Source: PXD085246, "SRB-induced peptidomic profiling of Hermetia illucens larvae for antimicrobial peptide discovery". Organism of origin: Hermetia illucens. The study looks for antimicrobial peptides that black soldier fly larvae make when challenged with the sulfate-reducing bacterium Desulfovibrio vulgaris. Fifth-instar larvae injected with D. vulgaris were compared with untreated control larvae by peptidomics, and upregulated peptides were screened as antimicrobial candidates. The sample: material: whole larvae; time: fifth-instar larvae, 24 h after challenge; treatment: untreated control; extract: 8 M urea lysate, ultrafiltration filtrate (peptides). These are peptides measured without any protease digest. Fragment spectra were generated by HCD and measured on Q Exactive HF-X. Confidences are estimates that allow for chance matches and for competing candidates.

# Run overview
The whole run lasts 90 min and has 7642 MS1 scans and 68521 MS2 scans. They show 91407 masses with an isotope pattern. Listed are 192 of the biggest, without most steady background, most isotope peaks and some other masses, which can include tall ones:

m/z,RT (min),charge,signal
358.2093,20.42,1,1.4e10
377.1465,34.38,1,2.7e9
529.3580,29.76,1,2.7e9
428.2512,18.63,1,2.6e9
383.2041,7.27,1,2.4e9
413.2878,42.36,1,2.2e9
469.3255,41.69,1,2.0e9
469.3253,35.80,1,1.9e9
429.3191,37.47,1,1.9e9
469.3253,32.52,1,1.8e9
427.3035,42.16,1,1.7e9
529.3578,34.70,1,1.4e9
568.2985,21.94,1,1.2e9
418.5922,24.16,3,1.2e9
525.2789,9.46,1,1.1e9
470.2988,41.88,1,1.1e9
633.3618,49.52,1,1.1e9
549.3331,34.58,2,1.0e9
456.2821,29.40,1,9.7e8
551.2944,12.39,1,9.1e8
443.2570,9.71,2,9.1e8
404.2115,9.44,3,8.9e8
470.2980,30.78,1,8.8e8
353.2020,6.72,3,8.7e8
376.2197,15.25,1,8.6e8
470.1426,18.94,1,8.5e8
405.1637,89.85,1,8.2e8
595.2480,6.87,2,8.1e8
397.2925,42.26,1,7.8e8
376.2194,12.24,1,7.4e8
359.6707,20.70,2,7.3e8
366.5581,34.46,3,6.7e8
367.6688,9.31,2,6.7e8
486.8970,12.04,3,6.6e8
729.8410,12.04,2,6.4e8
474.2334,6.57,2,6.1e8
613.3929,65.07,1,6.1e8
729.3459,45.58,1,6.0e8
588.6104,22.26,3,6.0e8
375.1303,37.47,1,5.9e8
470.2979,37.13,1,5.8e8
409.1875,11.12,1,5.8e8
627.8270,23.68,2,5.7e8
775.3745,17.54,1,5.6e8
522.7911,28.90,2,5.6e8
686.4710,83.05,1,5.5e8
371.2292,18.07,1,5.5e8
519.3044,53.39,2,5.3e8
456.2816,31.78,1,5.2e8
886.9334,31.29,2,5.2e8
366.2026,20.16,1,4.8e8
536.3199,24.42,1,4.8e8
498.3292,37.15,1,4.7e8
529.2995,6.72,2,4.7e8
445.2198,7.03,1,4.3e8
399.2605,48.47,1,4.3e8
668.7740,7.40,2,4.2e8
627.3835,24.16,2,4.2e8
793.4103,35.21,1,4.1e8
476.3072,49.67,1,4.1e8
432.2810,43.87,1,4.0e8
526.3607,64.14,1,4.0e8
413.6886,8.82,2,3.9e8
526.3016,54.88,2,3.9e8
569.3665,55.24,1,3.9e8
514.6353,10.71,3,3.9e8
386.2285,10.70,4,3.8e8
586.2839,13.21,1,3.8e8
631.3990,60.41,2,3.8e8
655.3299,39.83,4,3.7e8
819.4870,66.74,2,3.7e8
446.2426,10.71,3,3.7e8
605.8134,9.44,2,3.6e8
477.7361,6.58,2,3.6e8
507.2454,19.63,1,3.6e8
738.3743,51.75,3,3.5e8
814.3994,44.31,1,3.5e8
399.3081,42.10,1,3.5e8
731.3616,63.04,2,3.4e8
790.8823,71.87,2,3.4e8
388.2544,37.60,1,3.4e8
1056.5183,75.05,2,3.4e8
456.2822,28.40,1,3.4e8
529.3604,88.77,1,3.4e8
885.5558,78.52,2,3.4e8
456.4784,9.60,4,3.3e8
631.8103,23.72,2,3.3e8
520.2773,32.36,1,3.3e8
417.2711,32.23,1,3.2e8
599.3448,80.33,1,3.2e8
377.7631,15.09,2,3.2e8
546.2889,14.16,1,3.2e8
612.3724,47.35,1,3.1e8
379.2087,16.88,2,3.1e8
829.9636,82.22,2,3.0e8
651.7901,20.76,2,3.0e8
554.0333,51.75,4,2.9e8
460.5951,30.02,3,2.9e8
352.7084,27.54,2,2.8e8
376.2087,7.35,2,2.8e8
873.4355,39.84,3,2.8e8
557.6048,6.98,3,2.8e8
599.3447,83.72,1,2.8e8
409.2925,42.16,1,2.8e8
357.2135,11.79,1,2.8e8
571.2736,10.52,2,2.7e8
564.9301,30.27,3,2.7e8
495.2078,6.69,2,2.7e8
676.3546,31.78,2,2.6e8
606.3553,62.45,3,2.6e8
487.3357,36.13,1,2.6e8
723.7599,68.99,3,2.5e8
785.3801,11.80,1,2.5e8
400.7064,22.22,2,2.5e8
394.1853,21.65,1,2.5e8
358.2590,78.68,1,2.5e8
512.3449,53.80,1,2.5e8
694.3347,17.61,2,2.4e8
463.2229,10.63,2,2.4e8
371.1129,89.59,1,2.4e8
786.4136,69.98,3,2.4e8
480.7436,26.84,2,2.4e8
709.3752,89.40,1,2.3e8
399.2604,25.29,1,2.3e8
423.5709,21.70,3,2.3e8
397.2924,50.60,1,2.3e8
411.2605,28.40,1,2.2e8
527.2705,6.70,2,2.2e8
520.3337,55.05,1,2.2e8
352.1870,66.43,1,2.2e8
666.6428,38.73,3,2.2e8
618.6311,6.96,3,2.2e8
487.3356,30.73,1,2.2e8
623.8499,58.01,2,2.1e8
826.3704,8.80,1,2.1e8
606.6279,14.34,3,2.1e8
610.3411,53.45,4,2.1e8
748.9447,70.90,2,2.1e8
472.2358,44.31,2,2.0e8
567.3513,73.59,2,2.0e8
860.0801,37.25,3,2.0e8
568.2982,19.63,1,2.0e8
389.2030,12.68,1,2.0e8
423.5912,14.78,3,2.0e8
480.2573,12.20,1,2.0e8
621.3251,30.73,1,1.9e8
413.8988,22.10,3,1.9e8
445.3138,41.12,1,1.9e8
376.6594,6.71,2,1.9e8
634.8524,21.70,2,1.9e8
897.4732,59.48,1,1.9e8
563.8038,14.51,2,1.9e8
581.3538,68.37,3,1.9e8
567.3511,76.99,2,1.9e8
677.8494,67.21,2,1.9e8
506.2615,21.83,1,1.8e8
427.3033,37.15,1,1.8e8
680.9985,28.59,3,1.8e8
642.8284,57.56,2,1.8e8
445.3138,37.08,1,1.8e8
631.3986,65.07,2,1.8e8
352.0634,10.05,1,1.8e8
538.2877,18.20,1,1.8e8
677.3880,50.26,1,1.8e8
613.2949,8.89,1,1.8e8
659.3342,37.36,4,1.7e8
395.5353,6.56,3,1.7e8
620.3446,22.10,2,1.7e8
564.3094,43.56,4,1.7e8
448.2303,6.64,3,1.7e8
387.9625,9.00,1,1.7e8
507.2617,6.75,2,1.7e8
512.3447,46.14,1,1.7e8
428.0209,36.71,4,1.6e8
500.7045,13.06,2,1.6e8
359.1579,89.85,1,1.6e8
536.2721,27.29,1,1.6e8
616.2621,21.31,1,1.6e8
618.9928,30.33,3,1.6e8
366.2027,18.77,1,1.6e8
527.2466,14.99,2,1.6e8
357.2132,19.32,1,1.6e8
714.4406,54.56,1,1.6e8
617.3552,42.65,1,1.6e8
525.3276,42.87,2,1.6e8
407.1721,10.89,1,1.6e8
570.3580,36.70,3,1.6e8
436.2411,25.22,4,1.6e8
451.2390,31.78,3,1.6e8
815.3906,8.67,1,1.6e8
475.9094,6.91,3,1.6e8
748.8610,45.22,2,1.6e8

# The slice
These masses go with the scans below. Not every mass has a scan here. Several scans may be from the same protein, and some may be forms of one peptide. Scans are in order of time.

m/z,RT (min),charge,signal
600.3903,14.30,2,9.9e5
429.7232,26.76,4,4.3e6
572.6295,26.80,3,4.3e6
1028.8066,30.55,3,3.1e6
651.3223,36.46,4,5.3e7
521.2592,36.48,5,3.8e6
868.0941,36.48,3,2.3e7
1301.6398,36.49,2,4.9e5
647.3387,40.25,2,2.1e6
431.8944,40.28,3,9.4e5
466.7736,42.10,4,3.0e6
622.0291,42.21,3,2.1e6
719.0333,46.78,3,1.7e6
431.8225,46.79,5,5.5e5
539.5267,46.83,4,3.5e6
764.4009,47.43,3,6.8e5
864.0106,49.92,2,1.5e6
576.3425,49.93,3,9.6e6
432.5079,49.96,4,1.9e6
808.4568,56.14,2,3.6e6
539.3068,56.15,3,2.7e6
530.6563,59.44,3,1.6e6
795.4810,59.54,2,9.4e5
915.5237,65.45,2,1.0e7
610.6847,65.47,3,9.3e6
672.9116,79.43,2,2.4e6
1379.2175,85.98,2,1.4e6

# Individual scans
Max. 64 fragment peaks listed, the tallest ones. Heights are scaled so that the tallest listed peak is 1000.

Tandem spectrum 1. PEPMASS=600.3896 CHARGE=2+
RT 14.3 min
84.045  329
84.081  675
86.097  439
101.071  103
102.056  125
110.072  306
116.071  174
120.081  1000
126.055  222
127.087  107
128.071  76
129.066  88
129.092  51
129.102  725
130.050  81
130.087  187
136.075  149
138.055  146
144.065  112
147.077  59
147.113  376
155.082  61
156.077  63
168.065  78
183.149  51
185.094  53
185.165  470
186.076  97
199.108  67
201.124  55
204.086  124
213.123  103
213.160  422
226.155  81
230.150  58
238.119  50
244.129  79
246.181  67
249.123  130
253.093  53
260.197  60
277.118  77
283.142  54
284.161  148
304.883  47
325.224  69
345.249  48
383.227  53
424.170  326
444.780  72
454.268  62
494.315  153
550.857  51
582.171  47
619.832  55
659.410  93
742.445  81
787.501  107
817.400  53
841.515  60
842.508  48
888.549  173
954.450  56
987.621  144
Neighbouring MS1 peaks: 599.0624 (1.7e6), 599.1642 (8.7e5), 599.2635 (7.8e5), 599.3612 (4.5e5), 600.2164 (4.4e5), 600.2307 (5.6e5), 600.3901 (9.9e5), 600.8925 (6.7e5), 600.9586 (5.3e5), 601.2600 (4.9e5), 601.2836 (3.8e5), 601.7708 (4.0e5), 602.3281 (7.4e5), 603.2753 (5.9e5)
Explained peaks: {"y1 +K": 147.113, "y2 +V": 246.181, "y3 +V": 345.249, "y6 +AKD": 659.410, "y7 +K": 787.501, "y8 +T": 888.549, "y8^2": 444.780, "y9 +V": 987.621, "y9^2": 494.315, "y10^2 +I": 550.857, "b2 +VI": 213.160, "y1-H2O": 129.102, "y1-NH3": 130.087, "a2": 185.165, "imm(K-NH3)": 84.081, "imm(L/I)": 86.097}
Proposed sequence: VIVTKAKDVVK
Estimated confidence: 0.99
Protein: Uncharacterized protein (HERILL_LOCUS4199, A0A7R8YSW8)

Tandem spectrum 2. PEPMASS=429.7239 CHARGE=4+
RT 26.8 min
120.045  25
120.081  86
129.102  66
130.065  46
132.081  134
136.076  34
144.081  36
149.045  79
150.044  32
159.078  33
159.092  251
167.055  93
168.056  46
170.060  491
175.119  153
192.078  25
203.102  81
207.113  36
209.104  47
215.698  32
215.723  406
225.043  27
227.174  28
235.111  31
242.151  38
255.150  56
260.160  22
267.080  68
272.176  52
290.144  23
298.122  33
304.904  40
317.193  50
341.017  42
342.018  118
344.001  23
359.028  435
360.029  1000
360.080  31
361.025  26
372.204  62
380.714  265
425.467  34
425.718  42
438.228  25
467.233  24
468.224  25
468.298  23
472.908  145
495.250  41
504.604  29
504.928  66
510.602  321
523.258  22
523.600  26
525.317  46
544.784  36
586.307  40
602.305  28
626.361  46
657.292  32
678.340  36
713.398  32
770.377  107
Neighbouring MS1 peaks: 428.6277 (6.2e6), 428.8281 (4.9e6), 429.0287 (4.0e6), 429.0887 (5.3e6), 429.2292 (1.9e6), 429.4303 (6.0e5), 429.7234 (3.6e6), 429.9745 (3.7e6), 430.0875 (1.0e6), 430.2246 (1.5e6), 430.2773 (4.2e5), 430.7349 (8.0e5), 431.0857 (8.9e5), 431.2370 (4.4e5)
Explained peaks: {"y1 +R": 175.119, "y2 +D": 290.144, "y5^2 +WKR": 380.714, "y6^2 +D": 438.228, "y7^2 +N": 495.250, "y8^2 +V": 544.784, "y9^2 +D": 602.305, "y11^3 +GR": 472.908, "y12^3 +L": 510.602, "y5-NH3^2": 372.204, "a2": 272.176, "p-NH3^4": 425.467, "int. DWKR": 586.307, "imm(W)": 159.092, "p-NH3^4 M+1": 425.718}
Proposed sequence: WLGRDVNDWKRDR
Estimated confidence: 0.99
Protein: Uncharacterized protein (HERILL_LOCUS4199, A0A7R8YSW8)

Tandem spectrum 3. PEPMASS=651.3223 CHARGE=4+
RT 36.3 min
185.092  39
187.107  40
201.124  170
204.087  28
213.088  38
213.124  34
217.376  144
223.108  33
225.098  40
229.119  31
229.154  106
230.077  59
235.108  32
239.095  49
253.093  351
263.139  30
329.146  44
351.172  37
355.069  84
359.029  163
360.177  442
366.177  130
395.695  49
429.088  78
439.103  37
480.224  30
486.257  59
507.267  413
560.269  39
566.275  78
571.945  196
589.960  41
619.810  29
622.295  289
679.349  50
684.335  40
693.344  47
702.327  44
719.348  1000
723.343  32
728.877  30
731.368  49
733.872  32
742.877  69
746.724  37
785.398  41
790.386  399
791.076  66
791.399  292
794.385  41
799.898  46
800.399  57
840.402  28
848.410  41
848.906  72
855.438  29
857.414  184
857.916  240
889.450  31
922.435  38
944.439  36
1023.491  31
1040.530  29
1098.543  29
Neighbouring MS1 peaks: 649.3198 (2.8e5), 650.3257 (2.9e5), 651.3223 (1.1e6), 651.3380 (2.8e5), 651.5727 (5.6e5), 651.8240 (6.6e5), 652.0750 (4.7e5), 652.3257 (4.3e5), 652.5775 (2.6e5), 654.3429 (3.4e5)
Explained peaks: {"y4": 507.267, "y5 +D": 622.295, "y6 +P": 719.348, "y6^2": 360.177, "y7 +A": 790.386, "y7^2": 395.695, "y8 +V": 889.450, "b2 +DH": 253.093, "b3 +I": 366.177, "b4 +N": 480.224, "b6 +KD": 723.343, "b7 +A": 794.385, "b8 +Q": 922.435, "b9 +T": 1023.491, "b11^2 +KS": 619.810, "b12^2 +F": 693.344, "b13^2 +V": 742.877, "b14^2 +N": 799.898, "b15^2 +D": 857.414, "b15^3": 571.945, "y6-NH3": 702.327, "y6-H2O^2": 351.172, "b12-H2O^2": 684.335, "b13-H2O^2": 733.872, "b15-H2O^2": 848.410, "b15-NH3^2": 848.906, "a2": 225.098, "int. PD-CO": 185.092, "int. PD": 213.088, "int. ND": 230.077, "int. SF": 235.108, "int. VND": 329.146, "b14^2 M+1": 800.399, "b15^2 M+1": 857.916}
Proposed sequence: DHINKDAQTKSFVNDVAPDGQFR
Estimated confidence: 0.99
Protein: Uncharacterized protein (HERILL_LOCUS5471, A0A7R8UKB6)

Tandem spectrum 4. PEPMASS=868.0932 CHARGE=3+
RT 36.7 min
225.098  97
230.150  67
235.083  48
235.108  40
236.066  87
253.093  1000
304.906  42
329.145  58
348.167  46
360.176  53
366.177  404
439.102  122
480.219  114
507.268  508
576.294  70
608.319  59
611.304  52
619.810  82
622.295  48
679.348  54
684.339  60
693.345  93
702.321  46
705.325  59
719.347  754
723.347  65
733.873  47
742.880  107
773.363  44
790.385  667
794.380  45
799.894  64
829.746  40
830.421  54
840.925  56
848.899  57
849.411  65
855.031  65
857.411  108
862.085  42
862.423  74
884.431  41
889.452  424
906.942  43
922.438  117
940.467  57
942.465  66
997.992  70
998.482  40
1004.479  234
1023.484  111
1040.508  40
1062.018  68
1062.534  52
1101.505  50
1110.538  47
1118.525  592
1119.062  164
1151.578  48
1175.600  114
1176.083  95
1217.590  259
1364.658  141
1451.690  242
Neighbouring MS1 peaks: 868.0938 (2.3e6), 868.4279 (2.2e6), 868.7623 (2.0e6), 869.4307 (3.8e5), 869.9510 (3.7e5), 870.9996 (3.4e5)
Same neutral mass as scan 3, in a different charge state and at about the same time. Shared peaks include scan 3's b14^2, b15^2, y4, y5, y6, y6^2, y7 and y8.
Explained peaks: {"y4": 507.268, "y5 +D": 622.295, "y6 +P": 719.347, "y6^2": 360.176, "y7 +A": 790.385, "y8 +V": 889.452, "y9 +D": 1004.479, "y10 +N": 1118.525, "y11 +V": 1217.590, "y12 +F": 1364.658, "y13 +S": 1451.690, "y15^2 +TK": 840.925, "y17^2 +AQ": 940.467, "y18^2 +D": 997.992, "y20^2 +NK": 1119.062, "y21^2 +I": 1175.600, "y22^3 +H": 829.746, "b2 +DH": 253.093, "b3 +I": 366.177, "b4 +N": 480.219, "b5 +K": 608.319, "b6 +D": 723.347, "b7 +A": 794.380, "b8 +Q": 922.438, "b9 +T": 1023.484, "b10 +K": 1151.578, "b10^2": 576.294, "b11^2 +S": 619.810, "b12^2 +F": 693.345, "b13^2 +V": 742.880, "b14^2 +N": 799.894, "b15^2 +D": 857.411, "b16^2 +V": 906.942, "b17^2 +A": 942.465, "y6-NH3": 702.321, "y7-NH3": 773.363, "y10-NH3": 1101.505, "y20-NH3^2": 1110.538, "b2-H2O": 235.083, "b3-H2O": 348.167, "b6-H2O": 705.325, "b12-H2O^2": 684.339, "b13-H2O^2": 733.873, "b15-NH3^2": 848.899, "a2": 225.098, "p-H2O^3": 862.085, "p-NH3^3": 862.423, "int. TK": 230.150, "int. SF": 235.108, "int. VND": 329.145}
Proposed sequence: DHINKDAQTKSFVNDVAPDGQFR
Estimated confidence: 0.99
Protein: Uncharacterized protein (HERILL_LOCUS5471, A0A7R8UKB6)

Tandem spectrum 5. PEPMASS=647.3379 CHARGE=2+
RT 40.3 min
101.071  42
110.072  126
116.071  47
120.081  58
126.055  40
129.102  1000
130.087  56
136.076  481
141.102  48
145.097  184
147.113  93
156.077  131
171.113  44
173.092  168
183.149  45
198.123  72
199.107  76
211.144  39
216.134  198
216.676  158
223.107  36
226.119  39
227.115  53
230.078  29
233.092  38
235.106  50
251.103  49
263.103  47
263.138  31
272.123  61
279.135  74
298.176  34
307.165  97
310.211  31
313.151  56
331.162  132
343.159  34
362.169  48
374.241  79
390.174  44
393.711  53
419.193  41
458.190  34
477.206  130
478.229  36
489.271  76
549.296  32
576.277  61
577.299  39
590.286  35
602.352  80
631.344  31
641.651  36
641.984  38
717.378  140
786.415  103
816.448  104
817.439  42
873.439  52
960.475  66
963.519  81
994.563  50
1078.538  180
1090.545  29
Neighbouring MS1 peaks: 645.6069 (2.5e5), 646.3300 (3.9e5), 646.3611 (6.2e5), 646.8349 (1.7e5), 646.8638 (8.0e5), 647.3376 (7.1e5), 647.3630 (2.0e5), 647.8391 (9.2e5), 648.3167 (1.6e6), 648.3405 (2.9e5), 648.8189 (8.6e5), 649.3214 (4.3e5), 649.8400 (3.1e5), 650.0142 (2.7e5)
Explained peaks: {"y1 +K": 147.113, "y3 +NI": 374.241, "y4 +D": 489.271, "y5 +I": 602.352, "y6 +D": 717.378, "y7 +V": 816.448, "y8 +F": 963.519, "y9 +D": 1078.538, "b2 +SK": 216.134, "b3 +D": 331.162, "b4 +F": 478.229, "b5 +V": 577.299, "y1-H2O": 129.102, "y1-NH3": 130.087, "b2-H2O": 198.123, "b2-NH3": 199.107, "b3-H2O": 313.151, "int. IDN": 343.159, "int. DFV": 362.169, "int. DIDN": 458.190, "imm(F)": 120.081}
Proposed sequence: SKDFVDIDNIK
Estimated confidence: 0.99
Protein: Uncharacterized protein (HERILL_LOCUS4199, A0A7R8YSW8)

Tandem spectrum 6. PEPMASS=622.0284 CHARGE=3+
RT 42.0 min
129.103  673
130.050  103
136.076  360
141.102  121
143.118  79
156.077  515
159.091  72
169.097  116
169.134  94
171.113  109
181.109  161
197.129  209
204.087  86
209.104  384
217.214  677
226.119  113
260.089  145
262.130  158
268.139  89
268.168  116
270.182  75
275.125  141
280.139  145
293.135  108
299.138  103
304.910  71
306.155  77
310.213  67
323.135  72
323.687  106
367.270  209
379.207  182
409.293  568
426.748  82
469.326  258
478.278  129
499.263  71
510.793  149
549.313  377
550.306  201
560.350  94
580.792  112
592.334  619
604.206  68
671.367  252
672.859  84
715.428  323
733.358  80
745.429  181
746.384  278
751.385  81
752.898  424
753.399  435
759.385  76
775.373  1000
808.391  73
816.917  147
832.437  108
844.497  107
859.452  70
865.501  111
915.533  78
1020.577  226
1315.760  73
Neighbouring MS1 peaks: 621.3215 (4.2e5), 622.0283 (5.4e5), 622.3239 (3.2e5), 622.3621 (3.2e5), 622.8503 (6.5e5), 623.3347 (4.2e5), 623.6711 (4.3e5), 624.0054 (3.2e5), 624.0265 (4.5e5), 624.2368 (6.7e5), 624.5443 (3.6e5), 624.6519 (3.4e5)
Explained peaks: {"y1 +H": 156.077, "y2 +H": 293.135, "y6": 715.428, "y7^2 +H": 426.748, "y9 +PA": 1020.577, "y9^2": 510.793, "y12 +PVV": 1315.760, "b2 +HA": 209.104, "b3 +A": 280.139, "b4 +V": 379.207, "b5 +V": 478.278, "b6 +A": 549.313, "b7^2 +P": 323.687, "b8 +V": 745.429, "b9 +V": 844.497, "y2-H2O": 275.125, "b3-H2O": 262.130, "a2": 181.109, "int. VAP": 268.168, "int. AVV": 270.182, "int. PAH": 306.155, "int. PVL": 310.213}
Proposed sequence: HAAVVAPVVPAHPVLLHH
Estimated confidence: 0.99
Protein: Uncharacterized protein (HERILL_LOCUS7553, A0A7R8UQA6)

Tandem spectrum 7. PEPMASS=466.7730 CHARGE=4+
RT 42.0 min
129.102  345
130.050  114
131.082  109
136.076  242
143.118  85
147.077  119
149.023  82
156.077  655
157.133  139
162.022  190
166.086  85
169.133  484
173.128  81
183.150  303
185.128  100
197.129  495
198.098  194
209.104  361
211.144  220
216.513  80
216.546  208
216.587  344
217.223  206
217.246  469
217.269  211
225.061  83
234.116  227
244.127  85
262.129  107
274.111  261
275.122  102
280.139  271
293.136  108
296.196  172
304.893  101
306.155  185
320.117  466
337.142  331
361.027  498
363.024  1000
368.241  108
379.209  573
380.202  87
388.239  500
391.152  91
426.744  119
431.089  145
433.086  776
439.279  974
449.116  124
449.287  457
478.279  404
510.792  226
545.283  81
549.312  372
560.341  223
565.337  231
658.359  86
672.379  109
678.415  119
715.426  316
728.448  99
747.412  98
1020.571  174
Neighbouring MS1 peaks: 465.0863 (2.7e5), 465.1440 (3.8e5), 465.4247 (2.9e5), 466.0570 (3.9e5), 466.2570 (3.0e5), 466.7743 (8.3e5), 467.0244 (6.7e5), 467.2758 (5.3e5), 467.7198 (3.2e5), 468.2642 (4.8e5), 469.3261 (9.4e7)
Same neutral mass as scan 6, at another charge and at about the same time. Shared peaks include that scan's b5, b6, y1, y2, y6, y7^2, y9 and y9^2.
Explained peaks: {"y1 +H": 156.077, "y2 +H": 293.136, "y3^3 +L": 136.076, "y6 +PVL": 715.426, "y7^2 +H": 426.744, "y9 +PA": 1020.571, "y9^2": 510.792, "b2 +HA": 209.104, "b3 +A": 280.139, "b4 +V": 379.209, "b5 +V": 478.279, "b6 +A": 549.312, "y2-H2O": 275.122, "b3-H2O": 262.129, "int. PVV": 296.196, "int. PAH": 306.155}
Proposed sequence: HAAVVAPVVPAHPVLLHH
Estimated confidence: 0.99
Protein: Uncharacterized protein (HERILL_LOCUS7553, A0A7R8UQA6)

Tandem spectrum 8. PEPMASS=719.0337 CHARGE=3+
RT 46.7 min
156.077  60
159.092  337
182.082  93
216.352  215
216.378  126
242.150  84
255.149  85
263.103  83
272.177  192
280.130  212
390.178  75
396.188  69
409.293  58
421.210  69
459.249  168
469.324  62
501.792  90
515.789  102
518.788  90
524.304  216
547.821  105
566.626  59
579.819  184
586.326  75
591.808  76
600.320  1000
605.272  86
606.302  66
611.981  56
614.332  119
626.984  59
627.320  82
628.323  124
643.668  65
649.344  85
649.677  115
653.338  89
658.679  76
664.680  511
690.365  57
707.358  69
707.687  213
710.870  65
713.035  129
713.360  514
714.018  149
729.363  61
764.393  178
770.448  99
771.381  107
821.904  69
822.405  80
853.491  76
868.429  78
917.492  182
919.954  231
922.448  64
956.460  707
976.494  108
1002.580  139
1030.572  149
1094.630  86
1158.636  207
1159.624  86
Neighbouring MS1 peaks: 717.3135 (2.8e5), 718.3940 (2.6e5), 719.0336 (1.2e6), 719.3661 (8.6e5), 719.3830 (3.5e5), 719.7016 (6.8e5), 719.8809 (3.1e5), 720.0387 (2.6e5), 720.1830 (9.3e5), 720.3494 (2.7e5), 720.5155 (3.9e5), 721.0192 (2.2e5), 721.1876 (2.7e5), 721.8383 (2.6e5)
Relative to scan 2, this peptide measures about 439.21 Da heavier. Shifted by that mass, divided by the ion's charge: that scan's y1 to 614.332 (y4 here), y2 to 729.363 (y5 here), y5^2 to 600.320 (y8^2 here), y8^2 to 764.393 (y11^2 here), y9^2 to 821.904 (y12^2 here).
Explained peaks: {"y1 +Y": 182.082, "y4 +RYL": 614.332, "y5 +D": 729.363, "y8^2 +WKR": 600.320, "y11^2 +VND": 764.393, "y12^2 +D": 821.904, "b5": 628.323, "b8 +VND": 956.460, "b12^2": 771.381, "y6-NH3": 868.429, "y8-NH3^2": 591.808, "y14-NH3^2": 919.954, "y15-NH3^2": 976.494, "b14-NH3^2": 922.448, "a2": 272.177, "p-H2O^3": 713.035, "p-NH3^3": 713.360, "imm(W)": 159.092, "y12^2 M+1": 822.405}
Proposed sequence: WLGRDVNDWKRDRYLY
Estimated confidence: 0.90
Protein: Uncharacterized protein (HERILL_LOCUS4199, A0A7R8YSW8)

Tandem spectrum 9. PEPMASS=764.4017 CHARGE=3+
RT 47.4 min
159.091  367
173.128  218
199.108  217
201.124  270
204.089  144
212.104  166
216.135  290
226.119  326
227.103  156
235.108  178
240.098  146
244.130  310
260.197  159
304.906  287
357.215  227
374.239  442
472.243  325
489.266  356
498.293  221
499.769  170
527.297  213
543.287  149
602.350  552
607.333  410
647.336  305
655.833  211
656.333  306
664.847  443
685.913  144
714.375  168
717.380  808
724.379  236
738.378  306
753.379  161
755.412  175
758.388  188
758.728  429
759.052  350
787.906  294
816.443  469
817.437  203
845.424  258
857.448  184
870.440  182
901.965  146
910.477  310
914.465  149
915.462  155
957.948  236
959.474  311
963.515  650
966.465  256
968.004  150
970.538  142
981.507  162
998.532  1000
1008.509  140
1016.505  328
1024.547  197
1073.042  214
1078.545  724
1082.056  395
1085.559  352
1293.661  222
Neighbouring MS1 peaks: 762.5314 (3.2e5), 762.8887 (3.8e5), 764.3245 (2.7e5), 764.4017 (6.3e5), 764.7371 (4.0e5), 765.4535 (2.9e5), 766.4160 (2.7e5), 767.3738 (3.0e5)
Compared with scan 5, this peptide measures about 997.52 Da heavier. Recurring here: that scan's y3, y4, y5, y6, y7, y8 and y9.
Explained peaks: {"y2 +IK": 260.197, "y3 +N": 374.239, "y4 +D": 489.266, "y5 +I": 602.350, "y6 +D": 717.380, "y7 +V": 816.443, "y8 +F": 963.515, "y9 +D": 1078.545, "y11 +SK": 1293.661, "y11^2": 647.336, "y16^2": 910.477, "y17^2 +D": 968.004, "y18^2 +L": 1024.547, "y19^2 +D": 1082.056, "b2 +KD": 244.130, "b3 +L": 357.215, "b4 +D": 472.243, "b9": 998.532, "b9^2": 499.769, "b10 +S": 1085.559, "b10^2": 543.287, "b11^2 +K": 607.333, "b12^2 +D": 664.847, "b13^2 +F": 738.378, "b14^2 +V": 787.906, "b15^2 +D": 845.424, "b16^2 +I": 901.965, "b17^2 +D": 959.474, "b18^2 +N": 1016.505, "b19^2 +I": 1073.042, "b2-H2O": 226.119, "b2-NH3": 227.103, "b9-NH3": 981.507, "b12-H2O^2": 655.833, "b12-NH3^2": 656.333, "a2": 216.135, "a9": 970.538, "p-H2O^3": 758.388, "p-NH3^3": 758.728}
Proposed sequence: KDLDGRVVDSKDFVDIDNIK
Estimated confidence: 0.99
Protein: Uncharacterized protein (HERILL_LOCUS4199, A0A7R8YSW8)

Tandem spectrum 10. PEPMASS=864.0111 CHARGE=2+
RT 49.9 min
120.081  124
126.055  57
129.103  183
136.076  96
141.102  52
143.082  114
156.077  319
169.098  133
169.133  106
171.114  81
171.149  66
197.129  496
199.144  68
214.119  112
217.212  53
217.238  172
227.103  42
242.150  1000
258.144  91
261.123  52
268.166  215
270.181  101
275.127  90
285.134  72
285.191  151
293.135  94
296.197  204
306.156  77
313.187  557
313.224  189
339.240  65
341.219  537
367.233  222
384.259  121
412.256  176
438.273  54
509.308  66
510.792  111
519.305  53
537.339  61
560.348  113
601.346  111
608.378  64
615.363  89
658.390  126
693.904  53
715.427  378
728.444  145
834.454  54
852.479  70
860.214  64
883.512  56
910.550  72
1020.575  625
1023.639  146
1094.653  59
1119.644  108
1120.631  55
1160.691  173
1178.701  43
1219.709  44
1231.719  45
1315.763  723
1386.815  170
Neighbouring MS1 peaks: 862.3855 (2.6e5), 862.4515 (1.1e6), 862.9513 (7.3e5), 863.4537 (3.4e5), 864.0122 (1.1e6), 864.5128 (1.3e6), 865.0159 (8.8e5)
Relative to scan 7, the neutral mass is about 137.06 Da lighter. Recurring here: scan 7's y1, y2, y6, y9 and y9^2. Moved by the same mass: scan 7's b3 to 143.082 (b2 here), b4 to 242.150 (b3 here), b5 to 341.219 (b4 here), b6 to 412.256 (b5 here).
Explained peaks: {"y1 +H": 156.077, "y2 +H": 293.135, "y4 +LL": 519.305, "y6 +PV": 715.427, "y7 +H": 852.479, "y9 +PA": 1020.575, "y9^2": 510.792, "y10 +V": 1119.644, "y12 +PV": 1315.763, "y12^2": 658.390, "y13^2 +A": 693.904, "b2 +AA": 143.082, "b3 +V": 242.150, "b4 +V": 341.219, "b5 +A": 412.256, "b6 +P": 509.308, "b7 +V": 608.378, "y2-H2O": 275.127, "a4": 313.224, "a5": 384.259, "int. AP-CO": 141.102, "int. AP": 169.098, "int. PV-CO": 169.133, "int. AV": 171.114, "int. VV-CO": 171.149, "int. PV": 197.129, "int. VV": 199.144, "int. VAP": 268.166, "int. AVV": 270.181, "int. PVV": 296.197, "int. PAH": 306.156, "int. VVAP": 367.233, "int. PVVPAH": 601.346, "int. PAHPVL": 615.363}
Proposed sequence: AAVVAPVVPAHPVLLHH
Estimated confidence: 0.99
Protein: Uncharacterized protein (HERILL_LOCUS7553, A0A7R8UQA6)

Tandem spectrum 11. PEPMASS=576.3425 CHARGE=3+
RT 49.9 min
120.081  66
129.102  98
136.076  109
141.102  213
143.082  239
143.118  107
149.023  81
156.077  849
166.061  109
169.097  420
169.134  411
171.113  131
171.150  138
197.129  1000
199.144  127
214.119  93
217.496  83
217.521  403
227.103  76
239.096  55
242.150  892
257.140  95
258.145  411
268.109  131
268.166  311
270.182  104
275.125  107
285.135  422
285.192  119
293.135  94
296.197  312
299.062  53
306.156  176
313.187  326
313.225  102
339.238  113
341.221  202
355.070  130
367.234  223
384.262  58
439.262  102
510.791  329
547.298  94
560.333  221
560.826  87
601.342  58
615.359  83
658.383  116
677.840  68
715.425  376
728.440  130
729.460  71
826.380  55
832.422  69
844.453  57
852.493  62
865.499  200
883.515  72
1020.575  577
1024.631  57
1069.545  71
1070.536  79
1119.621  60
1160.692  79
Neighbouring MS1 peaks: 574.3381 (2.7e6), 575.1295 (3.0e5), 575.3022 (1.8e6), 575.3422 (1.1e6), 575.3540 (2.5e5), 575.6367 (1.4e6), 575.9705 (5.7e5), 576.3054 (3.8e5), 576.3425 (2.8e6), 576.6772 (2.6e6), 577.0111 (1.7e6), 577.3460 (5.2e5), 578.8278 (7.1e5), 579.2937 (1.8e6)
Same neutral mass as scan 10, in a different charge state and at about the same time. The peaks in common include that scan's b4, y1, y2, y6, y7, y9, y9^2 and y12^2.
Explained peaks: {"y1 +H": 156.077, "y2 +H": 293.135, "y6": 715.425, "y7 +H": 852.493, "y9 +PA": 1020.575, "y9^2": 510.791, "y10^2 +V": 560.333, "y12^2 +PV": 658.383, "b2 +AA": 143.082, "b3 +V": 242.150, "b4 +V": 341.221, "y2-H2O": 275.125, "a4": 313.225, "int. VAP": 268.166, "int. AVV": 270.182, "int. PVV": 296.197, "int. PAH": 306.156, "int. VVAP": 367.234, "int. PAHPVL": 615.359}
Proposed sequence: AAVVAPVVPAHPVLLHH
Estimated confidence: 0.99
Protein: Uncharacterized protein (HERILL_LOCUS7553, A0A7R8UQA6)

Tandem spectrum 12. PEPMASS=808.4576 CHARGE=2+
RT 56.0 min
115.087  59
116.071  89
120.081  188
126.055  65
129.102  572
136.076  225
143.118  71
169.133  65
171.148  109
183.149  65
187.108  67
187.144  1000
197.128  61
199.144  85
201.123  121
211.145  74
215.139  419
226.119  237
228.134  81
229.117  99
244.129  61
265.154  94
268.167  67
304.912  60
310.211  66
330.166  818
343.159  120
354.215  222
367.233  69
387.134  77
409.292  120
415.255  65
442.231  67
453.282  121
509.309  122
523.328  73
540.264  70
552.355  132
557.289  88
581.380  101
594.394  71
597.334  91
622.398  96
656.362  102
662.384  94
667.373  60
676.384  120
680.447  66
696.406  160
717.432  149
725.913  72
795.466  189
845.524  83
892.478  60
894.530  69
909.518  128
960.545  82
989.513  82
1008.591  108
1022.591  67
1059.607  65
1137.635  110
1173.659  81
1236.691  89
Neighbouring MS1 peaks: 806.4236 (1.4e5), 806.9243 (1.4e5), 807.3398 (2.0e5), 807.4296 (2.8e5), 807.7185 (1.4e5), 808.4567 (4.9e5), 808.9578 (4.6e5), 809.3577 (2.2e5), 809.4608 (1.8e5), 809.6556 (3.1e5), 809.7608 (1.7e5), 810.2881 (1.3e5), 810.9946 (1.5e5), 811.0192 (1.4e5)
Explained peaks: {"y2 +VF": 265.154, "y6": 717.432, "y7 +K": 845.524, "y8 +D": 960.545, "y9 +V": 1059.607, "y10 +N": 1173.659, "b2 +TL": 215.139, "b3 +D": 330.166, "b5 +LN": 557.289, "b6 +V": 656.362, "b12^2": 676.384, "b13^2 +V": 725.913, "b2-H2O": 197.128, "b5-NH3": 540.264, "b12-H2O^2": 667.373, "a2": 187.144, "int. VV-CO": 171.148, "int. VV": 199.144, "int. LD-CO": 201.123, "int. PQ": 226.119, "int. LN": 228.134, "int. LD": 229.117, "int. DK": 244.129, "int. DLN": 343.159, "int. KPQ": 354.215, "int. DLNV": 442.231, "int. PQKV": 453.282, "imm(F)": 120.081}
Proposed sequence: TLDLNVDKPQKVVF
Estimated confidence: 0.99
Protein: Uncharacterized protein (HERILL_LOCUS4199, A0A7R8YSW8)

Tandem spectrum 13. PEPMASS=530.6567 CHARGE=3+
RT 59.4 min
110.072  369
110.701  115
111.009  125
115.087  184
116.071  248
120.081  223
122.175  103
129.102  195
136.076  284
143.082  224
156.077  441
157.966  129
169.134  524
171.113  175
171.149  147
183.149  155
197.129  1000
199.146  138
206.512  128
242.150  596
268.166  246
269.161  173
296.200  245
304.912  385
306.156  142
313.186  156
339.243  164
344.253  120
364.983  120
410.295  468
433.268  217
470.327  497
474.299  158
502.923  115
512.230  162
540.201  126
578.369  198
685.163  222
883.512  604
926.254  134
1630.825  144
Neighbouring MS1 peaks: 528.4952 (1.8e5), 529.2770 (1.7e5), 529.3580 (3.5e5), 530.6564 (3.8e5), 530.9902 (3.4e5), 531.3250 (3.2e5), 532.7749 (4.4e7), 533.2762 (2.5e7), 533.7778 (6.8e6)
Relative to scan 11, the neutral mass is about 137.06 Da lighter. The peaks in common include that scan's b2, b3 and y1. Moved by the same mass: that scan's y6 to 578.369 (y5 here), y9 to 883.512 (y8 here).
Explained peaks: {"y1 +H": 156.077, "y2 +L": 269.161, "y5 +PVL": 578.369, "y8 +PAH": 883.512, "b2 +AA": 143.082, "b3 +V": 242.150, "a2": 115.087, "int. VAP": 268.166, "int. PVV": 296.200, "int. PAH": 306.156, "imm(H)": 110.072}
Proposed sequence: AAVVAPVVPAHPVLLH
Estimated confidence: 0.90
Protein: Uncharacterized protein (HERILL_LOCUS7553, A0A7R8UQA6)

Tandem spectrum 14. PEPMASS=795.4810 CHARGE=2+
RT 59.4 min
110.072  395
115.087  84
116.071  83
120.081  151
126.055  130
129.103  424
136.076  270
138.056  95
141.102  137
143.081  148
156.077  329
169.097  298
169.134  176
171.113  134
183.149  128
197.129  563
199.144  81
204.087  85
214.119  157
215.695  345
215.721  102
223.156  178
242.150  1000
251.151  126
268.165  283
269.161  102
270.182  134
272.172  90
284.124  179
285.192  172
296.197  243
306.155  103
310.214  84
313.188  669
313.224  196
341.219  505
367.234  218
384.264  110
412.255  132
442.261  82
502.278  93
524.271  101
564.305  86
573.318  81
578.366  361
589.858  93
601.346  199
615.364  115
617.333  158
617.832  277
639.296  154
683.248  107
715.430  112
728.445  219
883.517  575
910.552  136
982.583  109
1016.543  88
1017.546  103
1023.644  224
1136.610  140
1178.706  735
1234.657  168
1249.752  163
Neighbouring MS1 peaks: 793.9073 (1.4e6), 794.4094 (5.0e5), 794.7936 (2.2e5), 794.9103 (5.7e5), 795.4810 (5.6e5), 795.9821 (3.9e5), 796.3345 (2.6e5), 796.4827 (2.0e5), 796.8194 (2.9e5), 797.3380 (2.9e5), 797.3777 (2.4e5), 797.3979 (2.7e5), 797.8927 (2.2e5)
The same neutral mass as scan 13, in a different charge state and at about the same time. Shared peaks include scan 13's b2, b3, y1, y2, y5 and y8.
Explained peaks: {"y1 +H": 156.077, "y2 +L": 269.161, "y5 +PVL": 578.366, "y6 +H": 715.430, "y8 +PA": 883.517, "y8^2": 442.261, "y9 +V": 982.583, "y11 +PV": 1178.706, "y11^2": 589.858, "y12 +A": 1249.752, "b2 +AA": 143.081, "b3 +V": 242.150, "b4 +V": 341.219, "b5 +A": 412.255, "y2-H2O": 251.151, "a2": 115.087, "a4": 313.224, "int. VAP": 268.165, "int. AVV": 270.182, "int. PVV": 296.197, "int. PAH": 306.155, "int. PVL": 310.214, "int. VVAP": 367.234, "int. PAHPV": 502.278, "int. PVVPAH": 601.346, "int. PAHPVL": 615.364, "imm(H)": 110.072}
Proposed sequence: AAVVAPVVPAHPVLLH
Estimated confidence: 0.99
Protein: Uncharacterized protein (HERILL_LOCUS7553, A0A7R8UQA6)

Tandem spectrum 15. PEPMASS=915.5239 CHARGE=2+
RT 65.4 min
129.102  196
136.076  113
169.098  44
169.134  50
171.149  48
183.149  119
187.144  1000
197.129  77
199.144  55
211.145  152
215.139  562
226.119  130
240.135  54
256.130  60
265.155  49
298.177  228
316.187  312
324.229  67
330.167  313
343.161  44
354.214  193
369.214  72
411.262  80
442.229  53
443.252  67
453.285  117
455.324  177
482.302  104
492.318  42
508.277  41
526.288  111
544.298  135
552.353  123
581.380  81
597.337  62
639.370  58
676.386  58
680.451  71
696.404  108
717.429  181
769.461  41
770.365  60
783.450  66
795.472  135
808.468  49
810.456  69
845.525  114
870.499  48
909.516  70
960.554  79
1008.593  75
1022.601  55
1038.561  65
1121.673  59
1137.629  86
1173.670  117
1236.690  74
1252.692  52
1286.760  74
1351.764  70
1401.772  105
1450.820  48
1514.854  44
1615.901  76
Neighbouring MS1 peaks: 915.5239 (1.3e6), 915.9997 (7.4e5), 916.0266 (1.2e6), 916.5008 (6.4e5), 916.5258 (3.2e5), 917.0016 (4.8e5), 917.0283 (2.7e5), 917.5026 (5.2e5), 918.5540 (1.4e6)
Relative to scan 12, the neutral mass is about 214.13 Da heavier. Shared peaks include scan 12's b2, y2, y6, y7, y8 and y10. Moved by the same mass, divided by the ion's charge: that scan's b3 to 544.298 (b5 here), b6 to 870.499 (b8 here), b12^2 to 783.450 (b14^2 here).
Explained peaks: {"y2 +VF": 265.155, "y4 +KV": 492.318, "y6 +PQ": 717.429, "y7 +K": 845.525, "y8 +D": 960.554, "y10 +NV": 1173.670, "y11 +L": 1286.760, "y12 +D": 1401.772, "y13 +L": 1514.854, "y14 +T": 1615.901, "b2 +TI": 215.139, "b3 +T": 316.187, "b5 +LD": 544.298, "b8 +LNV": 870.499, "b14^2": 783.450, "b2-H2O": 197.129, "b3-H2O": 298.177, "b4-H2O": 411.262, "b5-H2O": 526.288, "b6-H2O": 639.370, "a2": 187.144, "int. VV-CO": 171.149, "int. VV": 199.144, "int. PQ": 226.119, "int. TLD": 330.167, "int. DLN": 343.161, "int. KPQ": 354.214, "int. DLNV": 442.229, "int. ITLD": 443.252, "int. PQKV": 453.285, "int. PQKVV": 552.353}
Proposed sequence: TITLDLNVDKPQKVVF
Estimated confidence: 0.99
Protein: Uncharacterized protein (HERILL_LOCUS4199, A0A7R8YSW8)

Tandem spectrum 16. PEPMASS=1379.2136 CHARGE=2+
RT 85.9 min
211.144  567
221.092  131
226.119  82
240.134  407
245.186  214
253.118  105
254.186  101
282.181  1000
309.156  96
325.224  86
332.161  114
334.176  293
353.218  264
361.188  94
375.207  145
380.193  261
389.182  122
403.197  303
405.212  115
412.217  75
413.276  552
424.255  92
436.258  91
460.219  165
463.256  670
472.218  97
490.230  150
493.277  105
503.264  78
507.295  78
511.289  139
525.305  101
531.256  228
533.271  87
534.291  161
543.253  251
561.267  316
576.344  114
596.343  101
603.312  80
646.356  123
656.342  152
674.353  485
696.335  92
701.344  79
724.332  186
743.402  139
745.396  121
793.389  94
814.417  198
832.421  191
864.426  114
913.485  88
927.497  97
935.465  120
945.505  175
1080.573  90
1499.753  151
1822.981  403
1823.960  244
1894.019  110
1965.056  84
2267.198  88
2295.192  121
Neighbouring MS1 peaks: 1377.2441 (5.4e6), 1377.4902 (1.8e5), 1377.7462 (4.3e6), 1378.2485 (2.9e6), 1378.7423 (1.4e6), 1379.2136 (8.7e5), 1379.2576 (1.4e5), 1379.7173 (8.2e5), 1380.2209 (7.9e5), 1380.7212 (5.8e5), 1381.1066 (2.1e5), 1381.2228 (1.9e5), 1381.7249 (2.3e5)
Explained peaks: none made
Proposed sequence: unidentified

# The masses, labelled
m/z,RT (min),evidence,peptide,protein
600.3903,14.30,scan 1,VIVTKAKDVVK,Uncharacterized protein (A0A7R8YSW8)
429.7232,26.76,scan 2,WLGRDVNDWKRDR,Uncharacterized protein (A0A7R8YSW8)
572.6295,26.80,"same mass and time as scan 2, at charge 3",WLGRDVNDWKRDR,Uncharacterized protein (A0A7R8YSW8)
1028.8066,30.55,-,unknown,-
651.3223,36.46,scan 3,DHINKDAQTKSFVNDVAPDGQFR,Uncharacterized protein (A0A7R8UKB6)
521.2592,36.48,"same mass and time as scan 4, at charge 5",DHINKDAQTKSFVNDVAPDGQFR,Uncharacterized protein (A0A7R8UKB6)
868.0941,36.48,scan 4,DHINKDAQTKSFVNDVAPDGQFR,Uncharacterized protein (A0A7R8UKB6)
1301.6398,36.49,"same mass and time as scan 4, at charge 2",DHINKDAQTKSFVNDVAPDGQFR,Uncharacterized protein (A0A7R8UKB6)
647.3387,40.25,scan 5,SKDFVDIDNIK,Uncharacterized protein (A0A7R8YSW8)
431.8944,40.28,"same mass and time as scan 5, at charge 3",SKDFVDIDNIK,Uncharacterized protein (A0A7R8YSW8)
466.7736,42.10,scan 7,HAAVVAPVVPAHPVLLHH,Uncharacterized protein (A0A7R8UQA6)
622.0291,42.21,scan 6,HAAVVAPVVPAHPVLLHH,Uncharacterized protein (A0A7R8UQA6)
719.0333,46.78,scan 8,WLGRDVNDWKRDRYLY,Uncharacterized protein (A0A7R8YSW8)
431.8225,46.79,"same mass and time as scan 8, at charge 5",WLGRDVNDWKRDRYLY,Uncharacterized protein (A0A7R8YSW8)
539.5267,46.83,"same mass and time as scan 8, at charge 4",WLGRDVNDWKRDRYLY,Uncharacterized protein (A0A7R8YSW8)
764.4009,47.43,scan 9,KDLDGRVVDSKDFVDIDNIK,Uncharacterized protein (A0A7R8YSW8)
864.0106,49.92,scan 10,AAVVAPVVPAHPVLLHH,Uncharacterized protein (A0A7R8UQA6)
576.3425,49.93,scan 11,AAVVAPVVPAHPVLLHH,Uncharacterized protein (A0A7R8UQA6)
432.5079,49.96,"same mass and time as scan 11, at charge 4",AAVVAPVVPAHPVLLHH,Uncharacterized protein (A0A7R8UQA6)
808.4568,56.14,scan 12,TLDLNVDKPQKVVF,Uncharacterized protein (A0A7R8YSW8)
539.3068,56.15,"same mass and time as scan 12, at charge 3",TLDLNVDKPQKVVF,Uncharacterized protein (A0A7R8YSW8)
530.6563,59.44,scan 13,AAVVAPVVPAHPVLLH,Uncharacterized protein (A0A7R8UQA6)
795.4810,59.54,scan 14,AAVVAPVVPAHPVLLH,Uncharacterized protein (A0A7R8UQA6)
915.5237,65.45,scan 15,TITLDLNVDKPQKVVF,Uncharacterized protein (A0A7R8YSW8)
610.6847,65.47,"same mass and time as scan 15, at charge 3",TITLDLNVDKPQKVVF,Uncharacterized protein (A0A7R8YSW8)
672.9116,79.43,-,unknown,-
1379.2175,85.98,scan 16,unknown,-

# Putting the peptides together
- Scans 1, 2, 5, 8, 9, 12 and 15: 7 peptides of Uncharacterized protein (HERILL_LOCUS4199, A0A7R8YSW8). These scans cover residues 17-32, 624-639, 745-755 and 814-833 of its 833 residues.
- Scans 6, 7, 10, 11, 13 and 14: 3 peptides of Uncharacterized protein (HERILL_LOCUS7553, A0A7R8UQA6). These scans cover residues 70-87 of its 87 residues.